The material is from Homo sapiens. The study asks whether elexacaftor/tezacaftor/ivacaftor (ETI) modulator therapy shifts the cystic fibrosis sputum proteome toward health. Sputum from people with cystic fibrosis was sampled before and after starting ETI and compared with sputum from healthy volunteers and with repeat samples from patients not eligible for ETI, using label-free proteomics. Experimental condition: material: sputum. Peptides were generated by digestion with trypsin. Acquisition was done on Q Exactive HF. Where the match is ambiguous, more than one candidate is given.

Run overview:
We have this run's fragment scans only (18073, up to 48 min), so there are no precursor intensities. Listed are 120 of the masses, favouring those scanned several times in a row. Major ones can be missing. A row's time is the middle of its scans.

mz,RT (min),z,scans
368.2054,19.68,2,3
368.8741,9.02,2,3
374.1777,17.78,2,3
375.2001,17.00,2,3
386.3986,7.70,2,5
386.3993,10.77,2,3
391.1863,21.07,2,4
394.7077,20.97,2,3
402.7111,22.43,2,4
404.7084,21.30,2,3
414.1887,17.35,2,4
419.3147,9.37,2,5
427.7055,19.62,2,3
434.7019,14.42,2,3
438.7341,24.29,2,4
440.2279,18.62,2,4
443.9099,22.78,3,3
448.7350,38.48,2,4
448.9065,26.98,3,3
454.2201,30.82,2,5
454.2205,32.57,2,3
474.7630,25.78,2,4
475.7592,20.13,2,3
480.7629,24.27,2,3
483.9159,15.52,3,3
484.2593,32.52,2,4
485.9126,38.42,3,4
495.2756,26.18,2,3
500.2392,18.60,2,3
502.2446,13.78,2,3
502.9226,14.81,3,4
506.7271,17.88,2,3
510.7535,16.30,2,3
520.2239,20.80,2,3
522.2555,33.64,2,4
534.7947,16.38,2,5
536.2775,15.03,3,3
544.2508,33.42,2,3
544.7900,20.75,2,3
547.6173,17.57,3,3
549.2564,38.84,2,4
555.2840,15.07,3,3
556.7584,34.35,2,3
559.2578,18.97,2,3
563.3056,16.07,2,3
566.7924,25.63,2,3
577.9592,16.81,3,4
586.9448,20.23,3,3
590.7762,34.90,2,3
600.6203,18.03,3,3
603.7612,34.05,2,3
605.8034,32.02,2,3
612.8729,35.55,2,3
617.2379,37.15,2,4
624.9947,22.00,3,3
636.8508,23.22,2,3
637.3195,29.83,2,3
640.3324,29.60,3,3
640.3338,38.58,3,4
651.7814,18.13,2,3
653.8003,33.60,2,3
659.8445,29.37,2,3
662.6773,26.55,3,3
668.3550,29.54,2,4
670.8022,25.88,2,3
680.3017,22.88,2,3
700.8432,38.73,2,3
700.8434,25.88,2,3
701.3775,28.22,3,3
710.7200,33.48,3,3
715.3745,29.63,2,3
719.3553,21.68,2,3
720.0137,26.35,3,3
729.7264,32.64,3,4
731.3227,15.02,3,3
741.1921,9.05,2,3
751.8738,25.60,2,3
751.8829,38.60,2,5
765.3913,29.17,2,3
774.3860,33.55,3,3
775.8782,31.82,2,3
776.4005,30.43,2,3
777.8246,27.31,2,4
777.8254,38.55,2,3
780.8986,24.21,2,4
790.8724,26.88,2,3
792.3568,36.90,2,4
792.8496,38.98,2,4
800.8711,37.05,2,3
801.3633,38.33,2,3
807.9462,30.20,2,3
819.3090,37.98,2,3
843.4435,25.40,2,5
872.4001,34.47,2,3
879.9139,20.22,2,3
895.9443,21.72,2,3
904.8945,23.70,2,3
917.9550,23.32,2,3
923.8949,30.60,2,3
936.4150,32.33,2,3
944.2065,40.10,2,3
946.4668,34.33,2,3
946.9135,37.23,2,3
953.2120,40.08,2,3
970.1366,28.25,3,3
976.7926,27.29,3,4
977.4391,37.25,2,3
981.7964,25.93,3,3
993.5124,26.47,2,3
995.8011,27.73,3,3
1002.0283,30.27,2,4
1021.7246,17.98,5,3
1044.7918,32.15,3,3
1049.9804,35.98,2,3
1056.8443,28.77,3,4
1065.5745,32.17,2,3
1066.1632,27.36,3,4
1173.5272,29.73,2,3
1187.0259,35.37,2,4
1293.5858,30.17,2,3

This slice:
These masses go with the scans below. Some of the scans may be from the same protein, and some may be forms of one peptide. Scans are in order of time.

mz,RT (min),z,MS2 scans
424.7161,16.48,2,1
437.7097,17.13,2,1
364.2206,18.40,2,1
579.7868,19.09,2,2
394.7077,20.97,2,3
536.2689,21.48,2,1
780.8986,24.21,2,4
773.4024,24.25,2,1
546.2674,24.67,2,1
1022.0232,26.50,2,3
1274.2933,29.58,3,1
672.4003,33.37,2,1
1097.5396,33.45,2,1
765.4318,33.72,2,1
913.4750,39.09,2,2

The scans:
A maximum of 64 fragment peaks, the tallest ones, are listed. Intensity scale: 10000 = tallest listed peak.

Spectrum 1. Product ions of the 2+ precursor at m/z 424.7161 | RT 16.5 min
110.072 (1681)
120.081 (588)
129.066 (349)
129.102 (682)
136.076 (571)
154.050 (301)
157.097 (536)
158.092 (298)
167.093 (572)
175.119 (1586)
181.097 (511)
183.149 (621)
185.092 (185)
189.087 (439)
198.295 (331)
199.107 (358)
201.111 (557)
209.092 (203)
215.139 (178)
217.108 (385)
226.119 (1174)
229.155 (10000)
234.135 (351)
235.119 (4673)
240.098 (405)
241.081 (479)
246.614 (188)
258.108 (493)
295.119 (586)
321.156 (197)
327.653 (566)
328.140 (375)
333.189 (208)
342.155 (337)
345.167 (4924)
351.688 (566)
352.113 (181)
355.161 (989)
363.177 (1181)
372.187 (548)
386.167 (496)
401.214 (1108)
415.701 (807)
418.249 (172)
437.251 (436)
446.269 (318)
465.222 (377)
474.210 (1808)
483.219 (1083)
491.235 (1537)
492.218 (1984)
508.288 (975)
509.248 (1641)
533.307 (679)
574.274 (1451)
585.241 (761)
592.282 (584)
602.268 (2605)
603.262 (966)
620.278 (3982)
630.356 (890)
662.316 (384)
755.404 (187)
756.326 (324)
Top hit: HPQEQPL
ID confidence: medium, 75%
Other contenders: anything else (very low, 25%)
From: Proline-rich protein 4 (PRR4, Q16378), if the peptide is right
Marked peaks:
229.155: y2
235.119: b2
363.177: b3
492.218: b4
246.614: b4(2+)
620.278: b5
217.108: b2-18
345.167: b3-18
474.210: b4-18
602.268: b5-18
592.282: a5
226.119: internal PQ
240.098: internal QE-18
258.108: internal QE
355.161: internal PQE
386.167: internal QEQ
483.219: internal PQEQ
110.072: Imm-H

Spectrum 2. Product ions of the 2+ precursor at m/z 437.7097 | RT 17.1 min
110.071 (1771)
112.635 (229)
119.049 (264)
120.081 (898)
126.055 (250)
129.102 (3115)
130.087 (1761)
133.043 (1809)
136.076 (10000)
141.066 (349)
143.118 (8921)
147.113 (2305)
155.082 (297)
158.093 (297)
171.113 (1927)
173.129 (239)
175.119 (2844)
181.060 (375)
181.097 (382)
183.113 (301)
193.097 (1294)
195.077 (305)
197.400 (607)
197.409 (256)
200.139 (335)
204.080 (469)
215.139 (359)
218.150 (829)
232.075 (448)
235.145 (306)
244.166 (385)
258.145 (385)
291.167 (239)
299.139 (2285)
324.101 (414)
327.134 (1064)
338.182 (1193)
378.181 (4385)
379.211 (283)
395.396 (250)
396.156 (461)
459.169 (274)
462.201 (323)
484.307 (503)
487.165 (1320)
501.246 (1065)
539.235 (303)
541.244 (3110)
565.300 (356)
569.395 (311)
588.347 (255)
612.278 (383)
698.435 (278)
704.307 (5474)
Top hit: AVYYC(+57.02)AK
ID confidence: high, 99%
From: Immunoglobulin heavy variable 3-23 (IGHV3-23, P01764) (or a close relative)
Marked peaks:
147.113: y1
218.150: y2
378.181: y3
541.244: y4
704.307: y5
171.113: b2
129.102: y1-18
130.087: y1-17
200.139: y2-18
143.118: a2
204.080: internal C(+57.02)A-28
232.075: internal C(+57.02)A
299.139: internal YY-28
324.101: internal YC(+57.02)
327.134: internal YY
487.165: internal YYC(+57.02)
133.043: Imm-C(cam)
136.076: Imm-Y

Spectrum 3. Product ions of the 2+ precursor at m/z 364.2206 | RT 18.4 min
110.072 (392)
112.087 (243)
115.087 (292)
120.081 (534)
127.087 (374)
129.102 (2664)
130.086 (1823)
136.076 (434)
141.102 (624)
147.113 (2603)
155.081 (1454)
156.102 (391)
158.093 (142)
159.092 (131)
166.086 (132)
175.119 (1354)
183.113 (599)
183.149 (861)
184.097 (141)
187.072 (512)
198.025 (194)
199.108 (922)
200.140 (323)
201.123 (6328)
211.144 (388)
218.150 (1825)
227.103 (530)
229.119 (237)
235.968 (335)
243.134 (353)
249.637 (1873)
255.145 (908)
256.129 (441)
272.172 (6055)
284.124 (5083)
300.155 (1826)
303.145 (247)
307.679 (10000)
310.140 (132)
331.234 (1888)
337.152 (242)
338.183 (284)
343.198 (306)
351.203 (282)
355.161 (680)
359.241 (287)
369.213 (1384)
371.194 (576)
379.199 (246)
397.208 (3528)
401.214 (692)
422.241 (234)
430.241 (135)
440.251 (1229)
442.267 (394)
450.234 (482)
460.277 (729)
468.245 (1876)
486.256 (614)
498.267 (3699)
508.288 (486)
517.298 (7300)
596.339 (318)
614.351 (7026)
Top hit: none found

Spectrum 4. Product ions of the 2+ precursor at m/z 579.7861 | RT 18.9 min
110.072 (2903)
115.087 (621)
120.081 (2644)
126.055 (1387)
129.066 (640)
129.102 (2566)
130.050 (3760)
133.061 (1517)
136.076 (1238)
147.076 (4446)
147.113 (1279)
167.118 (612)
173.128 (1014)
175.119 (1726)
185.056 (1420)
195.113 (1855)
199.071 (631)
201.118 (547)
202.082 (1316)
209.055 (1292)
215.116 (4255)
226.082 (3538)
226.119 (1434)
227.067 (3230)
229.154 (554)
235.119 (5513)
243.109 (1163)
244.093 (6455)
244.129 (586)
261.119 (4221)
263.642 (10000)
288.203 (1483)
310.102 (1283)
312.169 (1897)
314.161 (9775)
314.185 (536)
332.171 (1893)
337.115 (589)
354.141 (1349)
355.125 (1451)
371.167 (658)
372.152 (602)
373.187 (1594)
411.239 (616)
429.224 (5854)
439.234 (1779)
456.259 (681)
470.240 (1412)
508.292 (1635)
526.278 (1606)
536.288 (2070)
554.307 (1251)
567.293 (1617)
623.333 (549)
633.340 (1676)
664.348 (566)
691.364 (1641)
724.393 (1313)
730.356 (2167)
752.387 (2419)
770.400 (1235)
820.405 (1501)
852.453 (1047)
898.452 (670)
Top hit: HPPPPPFQNQ
ID confidence: high, 99%
From: Proline-rich protein 4 (PRR4, Q16378)
Marked peaks:
147.076: y1
261.119: y2
730.356: y6
235.119: b2
332.171: b3
429.224: b4
526.278: b5
263.642: b5(2+)
623.333: b6
312.169: b6(2+)
770.400: b7
898.452: b8
129.066: y1-18
130.050: y1-17
243.109: y2-18
244.093: y2-17
371.167: y3-18
372.152: y3-17
314.161: b3-18
752.387: b7-18
167.118: internal PP-28
195.113: internal PP
373.187: internal PFQ
439.234: internal PPPF
470.240: internal PPFQ
536.288: internal PPPPF
567.293: internal PPPFQ
633.340: internal PPPPPF
664.348: internal PPPPFQ
110.072: Imm-H
120.081: Imm-F

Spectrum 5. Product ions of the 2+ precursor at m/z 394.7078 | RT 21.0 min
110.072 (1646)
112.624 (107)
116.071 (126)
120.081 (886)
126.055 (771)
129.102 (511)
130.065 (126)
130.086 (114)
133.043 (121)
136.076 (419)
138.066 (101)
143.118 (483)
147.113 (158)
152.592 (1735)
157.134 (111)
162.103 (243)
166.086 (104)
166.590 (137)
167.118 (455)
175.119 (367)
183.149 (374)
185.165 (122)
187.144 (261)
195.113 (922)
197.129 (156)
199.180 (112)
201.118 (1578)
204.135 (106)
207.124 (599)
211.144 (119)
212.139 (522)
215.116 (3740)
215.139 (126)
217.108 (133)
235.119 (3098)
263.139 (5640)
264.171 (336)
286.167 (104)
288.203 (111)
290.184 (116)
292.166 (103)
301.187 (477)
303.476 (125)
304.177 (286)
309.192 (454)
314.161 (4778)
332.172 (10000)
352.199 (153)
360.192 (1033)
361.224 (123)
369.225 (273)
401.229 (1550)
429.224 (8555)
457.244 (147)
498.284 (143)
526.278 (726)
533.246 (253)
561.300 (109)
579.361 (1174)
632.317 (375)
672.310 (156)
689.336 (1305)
Relative to scan 4, this peptide measures about 370.16 Da lighter. Shared peaks include that scan's b2, b3, b4 and b5. Moved by the same mass: that scan's y6 to 360.192 (y3 here).
Top hit: HPPPPPF
ID confidence: fairly high, 95%
From: Proline-rich protein 4 (PRR4, Q16378)
Marked peaks:
166.086: y1
263.139: y2
360.192: y3
457.244: y4
235.119: b2
332.172: b3
429.224: b4
215.116: b4(2+)
526.278: b5
217.108: b2-18
314.161: b3-18
207.124: a2
304.177: a3
401.229: a4
498.284: a5
167.118: internal PP-28
195.113: internal PP
292.166: internal PPP
110.072: Imm-H
120.081: Imm-F

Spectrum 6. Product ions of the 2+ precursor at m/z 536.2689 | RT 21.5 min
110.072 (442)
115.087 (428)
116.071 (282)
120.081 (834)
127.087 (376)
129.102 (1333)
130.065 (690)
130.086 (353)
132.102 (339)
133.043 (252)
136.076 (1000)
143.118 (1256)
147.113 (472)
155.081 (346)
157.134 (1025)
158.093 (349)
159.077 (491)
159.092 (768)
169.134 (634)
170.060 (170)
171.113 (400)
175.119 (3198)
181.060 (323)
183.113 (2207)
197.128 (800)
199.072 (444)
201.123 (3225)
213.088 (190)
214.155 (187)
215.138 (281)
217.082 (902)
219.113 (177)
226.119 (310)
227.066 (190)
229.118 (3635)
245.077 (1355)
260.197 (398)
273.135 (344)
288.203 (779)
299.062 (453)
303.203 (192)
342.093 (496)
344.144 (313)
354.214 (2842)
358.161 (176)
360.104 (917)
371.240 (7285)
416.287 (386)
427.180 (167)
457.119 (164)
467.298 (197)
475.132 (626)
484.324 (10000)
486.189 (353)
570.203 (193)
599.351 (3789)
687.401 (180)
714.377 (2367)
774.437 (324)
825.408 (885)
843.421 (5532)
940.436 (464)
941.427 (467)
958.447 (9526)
Top hit: IDEDDIPVR
ID confidence: high, 99%
From: Complement C4-A (C4A, P0C0L4) (or a close relative)
Marked peaks:
175.119: y1
371.240: y3
484.324: y4
599.351: y5
714.377: y6
843.421: y7
958.447: y8
229.118: b2
358.161: b3
158.093: y1-17
354.214: y3-17
467.298: y4-17
825.408: y7-18
940.436: y8-18
941.427: y8-17
570.203: b5-18
201.123: a2
169.134: internal PV-28
197.128: internal PV
217.082: internal DE-28
227.066: internal DE-18
245.077: internal DE
342.093: internal DED-18
344.144: internal DDI
360.104: internal DED
475.132: internal DEDD

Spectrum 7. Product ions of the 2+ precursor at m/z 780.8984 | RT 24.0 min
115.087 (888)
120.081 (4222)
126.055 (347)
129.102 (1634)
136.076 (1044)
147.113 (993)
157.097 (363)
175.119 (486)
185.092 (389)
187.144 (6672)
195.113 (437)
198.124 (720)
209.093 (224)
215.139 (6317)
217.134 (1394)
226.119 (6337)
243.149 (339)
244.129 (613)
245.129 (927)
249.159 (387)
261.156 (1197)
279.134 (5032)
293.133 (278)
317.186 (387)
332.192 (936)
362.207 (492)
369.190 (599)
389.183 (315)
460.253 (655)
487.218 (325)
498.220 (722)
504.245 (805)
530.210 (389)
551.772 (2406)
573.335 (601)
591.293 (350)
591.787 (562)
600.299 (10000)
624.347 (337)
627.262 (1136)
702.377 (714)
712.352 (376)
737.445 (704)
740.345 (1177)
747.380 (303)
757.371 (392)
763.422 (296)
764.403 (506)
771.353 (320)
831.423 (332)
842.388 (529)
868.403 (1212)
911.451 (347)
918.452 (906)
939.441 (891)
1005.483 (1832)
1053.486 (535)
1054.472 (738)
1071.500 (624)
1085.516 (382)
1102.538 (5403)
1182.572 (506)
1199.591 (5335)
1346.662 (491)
Top hit: TLFPPSSEELQANK
ID confidence: high, 99%
From: Immunoglobulin lambda-1 light chain (P0DOX8) (or a close relative)
Marked peaks:
147.113: y1
261.156: y2
332.192: y3
460.253: y4
573.335: y5
702.377: y6
831.423: y7
918.452: y8
1005.483: y9
1102.538: y10
551.772: y10(2+)
1199.591: y11
600.299: y11(2+)
1346.662: y12
215.139: b2
362.207: b3
129.102: y1-18
244.129: y2-17
1085.516: y10-17
1182.572: y11-17
591.293: y11-18(2+)
591.787: y11-17(2+)
187.144: a2
157.097: internal PS-28
185.092: internal PS
195.113: internal PP
217.134: internal FP-28
245.129: internal FP
498.220: internal PPSSE
530.210: internal PSSEE
627.262: internal PPSSEE
120.081: Imm-F

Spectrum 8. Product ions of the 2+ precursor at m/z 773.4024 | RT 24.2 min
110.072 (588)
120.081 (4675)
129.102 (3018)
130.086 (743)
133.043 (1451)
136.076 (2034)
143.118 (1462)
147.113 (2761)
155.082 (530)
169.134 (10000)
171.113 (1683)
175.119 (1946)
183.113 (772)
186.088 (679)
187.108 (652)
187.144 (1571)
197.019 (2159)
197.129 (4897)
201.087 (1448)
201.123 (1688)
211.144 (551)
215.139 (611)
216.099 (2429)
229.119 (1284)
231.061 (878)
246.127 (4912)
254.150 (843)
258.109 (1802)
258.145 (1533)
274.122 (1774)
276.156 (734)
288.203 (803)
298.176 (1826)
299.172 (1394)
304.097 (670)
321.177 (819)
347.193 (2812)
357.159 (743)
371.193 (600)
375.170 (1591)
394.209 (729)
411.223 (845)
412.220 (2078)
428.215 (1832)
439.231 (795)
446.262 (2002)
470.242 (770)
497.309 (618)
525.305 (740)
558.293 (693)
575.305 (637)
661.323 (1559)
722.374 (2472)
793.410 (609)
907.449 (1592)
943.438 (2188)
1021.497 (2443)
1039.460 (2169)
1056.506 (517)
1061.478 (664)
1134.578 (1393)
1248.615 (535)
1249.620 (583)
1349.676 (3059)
Top hit: PVTNLNNAFEVAEK
ID confidence: high, 99%
From: Alpha-actinin-4 (ACTN4, O43707)
Marked peaks:
147.113: y1
276.156: y2
347.193: y3
446.262: y4
575.305: y5
722.374: y6
793.410: y7
907.449: y8
1021.497: y9
1134.578: y10
1248.615: y11
1349.676: y12
197.129: b2
298.176: b3
412.220: b4
525.305: b5
129.102: y1-18
130.086: y1-17
258.145: y2-18
394.209: b4-18
169.134: a2
497.309: a5
143.118: internal VA-28
171.113: internal VA
183.113: internal VT-18
186.088: internal NA
201.087: internal AE
201.123: internal VT
216.099: internal TN
229.119: internal EV
120.081: Imm-F
1249.620: y11 iso1

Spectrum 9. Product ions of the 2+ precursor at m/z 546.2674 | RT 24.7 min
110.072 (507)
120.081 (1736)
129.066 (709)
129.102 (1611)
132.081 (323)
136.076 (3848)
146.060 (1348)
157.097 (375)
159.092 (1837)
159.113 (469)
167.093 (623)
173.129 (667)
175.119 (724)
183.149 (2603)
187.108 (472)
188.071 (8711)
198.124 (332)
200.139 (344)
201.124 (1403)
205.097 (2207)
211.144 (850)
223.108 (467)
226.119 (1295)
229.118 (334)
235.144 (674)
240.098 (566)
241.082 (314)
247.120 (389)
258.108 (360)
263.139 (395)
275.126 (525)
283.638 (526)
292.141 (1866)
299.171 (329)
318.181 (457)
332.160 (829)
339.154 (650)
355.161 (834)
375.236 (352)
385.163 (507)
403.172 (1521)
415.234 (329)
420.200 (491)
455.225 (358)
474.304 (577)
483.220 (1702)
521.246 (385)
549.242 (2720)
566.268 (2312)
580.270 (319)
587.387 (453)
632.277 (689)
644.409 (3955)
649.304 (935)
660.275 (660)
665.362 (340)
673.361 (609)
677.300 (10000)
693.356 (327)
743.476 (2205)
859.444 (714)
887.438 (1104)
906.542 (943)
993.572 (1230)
Top hit: H(+57.02)PQEQPLW
ID confidence: low, 40%
Other contenders: (+57.02)-HPQEQPLW (very low, 25%); anything else (very low, 35%)
From: Proline-rich protein 4 (PRR4, Q16378), if the peptide is right
Marked peaks for the first candidate:
205.097: y1
318.181: y2
415.234: y3
292.141: b2
420.200: b3
549.242: b4
275.126: b4(2+)
677.300: b5
339.154: b5(2+)
887.438: b7
403.172: b3-17
660.275: b5-17
167.093: a1
521.246: a4
649.304: a5
859.444: a7
355.161: internal PQE
483.220: internal PQEQ
580.270: internal PQEQP
693.356: internal PQEQPL
110.072: Imm-H
159.092: Imm-W

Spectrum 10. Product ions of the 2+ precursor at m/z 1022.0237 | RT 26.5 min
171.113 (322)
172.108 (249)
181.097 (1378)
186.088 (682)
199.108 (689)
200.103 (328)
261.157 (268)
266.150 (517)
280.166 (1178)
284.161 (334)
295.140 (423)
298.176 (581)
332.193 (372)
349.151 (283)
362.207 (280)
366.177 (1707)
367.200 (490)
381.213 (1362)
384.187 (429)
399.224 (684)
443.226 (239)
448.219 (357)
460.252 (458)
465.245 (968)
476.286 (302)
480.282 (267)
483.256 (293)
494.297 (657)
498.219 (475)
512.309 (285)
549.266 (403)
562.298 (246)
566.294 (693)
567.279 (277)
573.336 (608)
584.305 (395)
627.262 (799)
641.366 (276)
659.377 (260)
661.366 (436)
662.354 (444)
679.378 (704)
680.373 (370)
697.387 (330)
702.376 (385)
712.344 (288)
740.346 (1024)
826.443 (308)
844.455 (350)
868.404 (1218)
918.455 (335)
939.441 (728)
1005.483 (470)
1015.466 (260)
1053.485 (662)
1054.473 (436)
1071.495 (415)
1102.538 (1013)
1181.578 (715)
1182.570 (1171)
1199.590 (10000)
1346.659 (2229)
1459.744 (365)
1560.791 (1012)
Against scan 7, the neutral mass is about 482.25 Da heavier. Recurring here: scan 7's y4, y5, y6, y8, y9, y10, y11 and y12. Moved by the same mass: that scan's b2 to 697.387 (b7 here), b3 to 844.455 (b8 here).
Top hit: ANPTVTLFPPSSEELQANK
ID confidence: high, 99%
From: Immunoglobulin lambda-1 light chain (P0DOX8) (or a close relative)
Marked peaks:
261.157: y2
332.193: y3
460.252: y4
573.336: y5
702.376: y6
918.455: y8
1005.483: y9
1102.538: y10
1199.590: y11
1346.659: y12
1459.744: y13
1560.791: y14
186.088: b2
384.187: b4
483.256: b5
584.305: b6
697.387: b7
844.455: b8
443.226: y4-17
1181.578: y11-18
1182.570: y11-17
366.177: b4-18
465.245: b5-18
566.294: b6-18
567.279: b6-17
679.378: b7-18
826.443: b8-18
171.113: internal PT-28
172.108: internal QA-28
181.097: internal PT-18
199.108: internal PT
200.103: internal QA
280.166: internal PTV-18
298.176: internal PTV
362.207: internal TLF
399.224: internal PTVT
498.219: internal PPSSE
512.309: internal PTVTL
627.262: internal PPSSEE
659.377: internal PTVTLF

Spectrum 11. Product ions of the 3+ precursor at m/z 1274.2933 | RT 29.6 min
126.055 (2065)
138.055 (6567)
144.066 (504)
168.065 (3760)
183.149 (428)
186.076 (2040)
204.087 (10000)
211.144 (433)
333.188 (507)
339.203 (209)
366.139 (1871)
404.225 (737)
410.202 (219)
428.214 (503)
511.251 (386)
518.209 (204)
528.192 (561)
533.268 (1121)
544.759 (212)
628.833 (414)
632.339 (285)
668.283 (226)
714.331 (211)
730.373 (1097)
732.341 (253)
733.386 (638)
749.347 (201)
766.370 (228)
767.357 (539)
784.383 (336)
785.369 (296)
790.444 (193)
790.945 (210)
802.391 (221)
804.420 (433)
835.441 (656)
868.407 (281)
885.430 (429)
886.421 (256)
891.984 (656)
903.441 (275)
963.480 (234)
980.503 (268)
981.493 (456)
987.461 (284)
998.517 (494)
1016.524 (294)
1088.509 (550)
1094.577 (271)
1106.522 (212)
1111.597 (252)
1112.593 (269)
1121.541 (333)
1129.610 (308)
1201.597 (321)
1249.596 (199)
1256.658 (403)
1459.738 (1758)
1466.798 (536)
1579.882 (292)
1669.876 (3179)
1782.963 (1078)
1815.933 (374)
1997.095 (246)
Top hit: unassigned

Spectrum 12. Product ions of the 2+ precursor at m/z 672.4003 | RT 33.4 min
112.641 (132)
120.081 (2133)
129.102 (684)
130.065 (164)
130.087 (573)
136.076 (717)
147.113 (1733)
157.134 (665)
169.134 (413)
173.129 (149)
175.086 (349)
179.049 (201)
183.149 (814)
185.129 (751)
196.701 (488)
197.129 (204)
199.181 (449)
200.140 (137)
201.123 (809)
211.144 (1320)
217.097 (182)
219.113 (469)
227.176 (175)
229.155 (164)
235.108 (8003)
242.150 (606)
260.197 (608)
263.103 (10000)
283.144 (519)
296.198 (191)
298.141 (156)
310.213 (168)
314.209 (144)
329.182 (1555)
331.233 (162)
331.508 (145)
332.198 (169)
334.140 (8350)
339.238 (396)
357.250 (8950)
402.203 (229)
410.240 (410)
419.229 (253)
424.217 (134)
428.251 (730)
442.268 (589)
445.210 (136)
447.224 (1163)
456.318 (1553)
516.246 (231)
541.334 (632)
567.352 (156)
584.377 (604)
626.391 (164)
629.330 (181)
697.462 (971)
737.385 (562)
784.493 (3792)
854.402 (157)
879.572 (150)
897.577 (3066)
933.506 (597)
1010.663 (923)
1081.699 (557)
Top hit: DFALLSLQVPLK
ID confidence: high, 99%
From: Complement C4-A (C4A, P0C0L4) (or a close relative)
Marked peaks:
147.113: y1
260.197: y2
357.250: y3
456.318: y4
584.377: y5
697.462: y6
784.493: y7
897.577: y8
1010.663: y9
1081.699: y10
263.103: b2
334.140: b3
447.224: b4
129.102: y1-18
130.087: y1-17
339.238: y3-18
567.352: y5-17
879.572: y8-18
629.330: b6-18
235.108: a2
419.229: a4
157.134: internal AL-28
169.134: internal VP-28
173.129: internal LS-28
183.149: internal PL-28
185.129: internal AL
197.129: internal VP
199.181: internal LL-28
201.123: internal LS
211.144: internal PL
219.113: internal FA
227.176: internal LL
242.150: internal LQ
296.198: internal LLS-18
310.213: internal VPL
314.209: internal LLS
329.182: internal SLQ
332.198: internal FAL
428.251: internal SLQV
442.268: internal LSLQ
120.081: Imm-F

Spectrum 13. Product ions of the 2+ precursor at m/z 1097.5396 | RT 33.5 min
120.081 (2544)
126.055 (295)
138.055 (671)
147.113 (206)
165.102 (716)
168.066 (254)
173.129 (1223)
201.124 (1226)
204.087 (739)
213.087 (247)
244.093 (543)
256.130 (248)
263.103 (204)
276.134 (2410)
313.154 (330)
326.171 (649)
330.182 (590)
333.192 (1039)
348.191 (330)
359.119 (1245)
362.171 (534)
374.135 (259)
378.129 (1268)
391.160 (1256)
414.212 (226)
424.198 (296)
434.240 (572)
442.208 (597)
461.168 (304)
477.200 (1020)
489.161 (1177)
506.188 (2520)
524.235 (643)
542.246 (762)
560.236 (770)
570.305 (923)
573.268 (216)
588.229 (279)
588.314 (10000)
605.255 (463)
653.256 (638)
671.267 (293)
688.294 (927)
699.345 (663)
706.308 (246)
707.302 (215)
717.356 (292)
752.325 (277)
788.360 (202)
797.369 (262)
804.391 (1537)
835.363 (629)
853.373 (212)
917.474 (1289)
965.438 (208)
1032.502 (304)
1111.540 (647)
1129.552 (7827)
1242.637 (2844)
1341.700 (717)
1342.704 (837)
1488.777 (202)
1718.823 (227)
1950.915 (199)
Top hit: SIFQDDFVIPDISEPGTWK
ID confidence: high, 99%
From: Complement C4-A (C4A, P0C0L4) (or a close relative)
Marked peaks:
147.113: y1
333.192: y2
434.240: y3
588.314: y5
717.356: y6
804.391: y7
917.474: y8
1032.502: y9
1129.552: y10
1242.637: y11
1341.700: y12
1488.777: y13
1718.823: y15
201.124: b2
348.191: b3
706.308: b6
853.373: b7
570.305: y5-18
699.345: y6-18
1111.540: y10-18
330.182: b3-18
573.268: b5-18
688.294: b6-18
835.363: b7-18
173.129: a2
213.087: internal PD
244.093: internal QD
256.130: internal PGT
263.103: internal DF
276.134: internal FQ
326.171: internal IPD
359.119: internal QDD
362.171: internal DFV
378.129: internal DDF
391.160: internal FQD
442.208: internal PGTW
477.200: internal DDFV
506.188: internal FQDD
542.246: internal PDISE
120.081: Imm-F
1342.704: y12 iso1

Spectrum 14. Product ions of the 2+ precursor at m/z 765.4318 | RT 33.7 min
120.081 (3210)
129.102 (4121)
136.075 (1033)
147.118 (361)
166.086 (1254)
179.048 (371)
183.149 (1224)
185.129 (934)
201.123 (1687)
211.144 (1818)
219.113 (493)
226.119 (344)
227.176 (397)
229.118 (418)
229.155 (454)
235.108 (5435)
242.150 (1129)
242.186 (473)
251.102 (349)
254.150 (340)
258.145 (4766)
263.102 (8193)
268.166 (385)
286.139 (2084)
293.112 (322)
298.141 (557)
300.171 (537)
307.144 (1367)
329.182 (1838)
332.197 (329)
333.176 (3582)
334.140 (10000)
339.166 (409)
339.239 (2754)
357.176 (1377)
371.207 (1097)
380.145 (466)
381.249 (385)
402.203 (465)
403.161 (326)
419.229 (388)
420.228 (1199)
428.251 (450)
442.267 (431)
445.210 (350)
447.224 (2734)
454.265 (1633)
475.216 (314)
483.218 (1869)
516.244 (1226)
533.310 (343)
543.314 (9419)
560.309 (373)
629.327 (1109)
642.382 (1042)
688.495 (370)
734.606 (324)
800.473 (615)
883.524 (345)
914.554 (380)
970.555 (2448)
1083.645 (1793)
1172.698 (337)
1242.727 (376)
Compared with scan 12, this peptide measures about 186.06 Da heavier. Shared peaks include scan 12's b2, b3 and b4. Shifted by that mass: that scan's y1 to 333.176 (y3 here), y3 to 543.314 (y5 here), y4 to 642.382 (y6 here), y6 to 883.524 (y8 here), y7 to 970.555 (y9 here).
Top hit: DFALLSLQVPLKDA
ID confidence: high, 99%
From: Complement C4-A (C4A, P0C0L4) (or a close relative)
Marked peaks:
333.176: y3
543.314: y5
642.382: y6
883.524: y8
442.267: y8(2+)
970.555: y9
1083.645: y10
263.102: b2
334.140: b3
447.224: b4
560.309: b5
428.251: y4-18
629.327: b6-18
235.108: a2
419.229: a4
183.149: internal PL-28
185.129: internal AL
201.123: internal LS
211.144: internal PL
219.113: internal FA
227.176: internal LL
242.150: internal LQ
242.186: internal LK
329.182: internal SLQ
332.197: internal FAL
339.239: internal PLK
454.265: internal PLKD
120.081: Imm-F

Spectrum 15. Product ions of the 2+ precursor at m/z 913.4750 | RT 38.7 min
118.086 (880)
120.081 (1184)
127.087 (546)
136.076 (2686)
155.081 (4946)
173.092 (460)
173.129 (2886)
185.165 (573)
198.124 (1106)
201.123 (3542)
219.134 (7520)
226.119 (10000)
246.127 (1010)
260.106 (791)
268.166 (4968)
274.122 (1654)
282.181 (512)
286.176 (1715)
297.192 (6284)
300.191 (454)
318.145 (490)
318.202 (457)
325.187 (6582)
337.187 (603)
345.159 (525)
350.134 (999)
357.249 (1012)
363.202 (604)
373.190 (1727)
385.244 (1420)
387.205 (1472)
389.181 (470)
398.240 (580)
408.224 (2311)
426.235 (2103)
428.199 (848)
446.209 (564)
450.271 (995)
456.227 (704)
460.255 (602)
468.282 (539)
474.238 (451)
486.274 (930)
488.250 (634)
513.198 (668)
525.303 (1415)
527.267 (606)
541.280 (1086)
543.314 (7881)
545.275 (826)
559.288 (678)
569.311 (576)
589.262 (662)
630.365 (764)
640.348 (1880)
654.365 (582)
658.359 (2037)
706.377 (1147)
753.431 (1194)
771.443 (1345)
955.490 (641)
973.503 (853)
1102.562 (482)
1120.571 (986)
Top hit: ATLVC(+57.02)LISDFYPGAVTV
ID confidence: high, 99%
From: Immunoglobulin lambda-1 light chain (P0DOX8) (or a close relative)
Marked peaks:
118.086: y1
219.134: y2
318.202: y3
543.314: y6
706.377: y7
173.092: b2
286.176: b3
385.244: b4
545.275: b5
658.359: b6
771.443: b7
973.503: b9
1120.571: b10
201.123: y2-18
300.191: y3-18
525.303: y6-18
155.081: b2-18
268.166: b3-18
527.267: b5-18
640.348: b6-18
753.431: b7-18
955.490: b9-18
1102.562: b10-18
357.249: a4
630.365: a6
226.119: internal PGA
246.127: internal C(+57.02)L-28
260.106: internal VC(+57.02)
274.122: internal C(+57.02)L
318.145: internal YPG
325.187: internal PGAV
350.134: internal SDF
373.190: internal LVC(+57.02)
387.205: internal C(+57.02)LI
389.181: internal YPGA
426.235: internal PGAVT
474.238: internal TLVC(+57.02)
486.274: internal LVC(+57.02)L
513.198: internal SDFY
120.081: Imm-F
136.076: Imm-Y

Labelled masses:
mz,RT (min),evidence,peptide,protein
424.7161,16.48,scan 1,HPQEQPL (uncertain),"PRR4, if the peptide is right"
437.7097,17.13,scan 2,AVYYC(+57.02)AK,IGHV3-23 (or a close relative)
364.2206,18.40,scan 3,unknown,-
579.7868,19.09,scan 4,HPPPPPFQNQ,PRR4
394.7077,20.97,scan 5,HPPPPPF,PRR4
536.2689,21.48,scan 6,IDEDDIPVR,C4A (or a close relative)
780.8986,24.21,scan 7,TLFPPSSEELQANK,Immunoglobulin lambda-1 light chain (P0DOX8) (or a close relative)
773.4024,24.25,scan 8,PVTNLNNAFEVAEK,ACTN4
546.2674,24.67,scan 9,H(+57.02)PQEQPLW (only a guess),"PRR4, if the peptide is right"
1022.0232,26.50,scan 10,ANPTVTLFPPSSEELQANK,Immunoglobulin lambda-1 light chain (P0DOX8) (or a close relative)
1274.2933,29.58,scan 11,unknown,-
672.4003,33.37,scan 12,DFALLSLQVPLK,C4A (or a close relative)
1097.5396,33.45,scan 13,SIFQDDFVIPDISEPGTWK,C4A (or a close relative)
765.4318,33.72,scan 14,DFALLSLQVPLKDA,C4A (or a close relative)
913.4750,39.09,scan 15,ATLVC(+57.02)LISDFYPGAVTV,Immunoglobulin lambda-1 light chain (P0DOX8) (or a close relative)

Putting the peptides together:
- Scans 4 and 5: 2 peptides of Proline-rich protein 4 (PRR4, Q16378). These scans cover residues 82-91 of its 134 residues. Scans 1 and 9 may belong here too.
- Scans 6, 12, 13 and 14: 4 peptides of Complement C4-A (C4A, P0C0L4). These scans cover residues 81-94, 196-214 and 767-775 of its 1744 residues. Each could also come from a close relative.
- Scans 7, 10 and 15: 3 peptides of Immunoglobulin lambda-1 light chain (P0DOX8). These scans cover residues 115-150 of its 216 residues. Each could also come from a close relative.